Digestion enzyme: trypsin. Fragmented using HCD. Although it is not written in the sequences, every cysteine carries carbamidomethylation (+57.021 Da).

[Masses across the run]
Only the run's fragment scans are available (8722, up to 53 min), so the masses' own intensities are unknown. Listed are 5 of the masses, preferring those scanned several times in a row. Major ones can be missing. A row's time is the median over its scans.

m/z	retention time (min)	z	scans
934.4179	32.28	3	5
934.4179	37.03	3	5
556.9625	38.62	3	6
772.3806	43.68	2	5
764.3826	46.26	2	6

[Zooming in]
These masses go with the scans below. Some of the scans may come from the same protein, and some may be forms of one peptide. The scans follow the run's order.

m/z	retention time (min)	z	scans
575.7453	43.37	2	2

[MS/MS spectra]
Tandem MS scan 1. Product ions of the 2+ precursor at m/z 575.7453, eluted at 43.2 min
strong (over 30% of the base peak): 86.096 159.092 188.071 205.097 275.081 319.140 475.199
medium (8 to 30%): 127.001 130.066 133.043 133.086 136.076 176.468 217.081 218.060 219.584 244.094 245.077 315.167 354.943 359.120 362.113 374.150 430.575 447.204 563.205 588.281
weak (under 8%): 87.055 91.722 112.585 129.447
Call: none found

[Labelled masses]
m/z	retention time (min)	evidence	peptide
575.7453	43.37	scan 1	unknown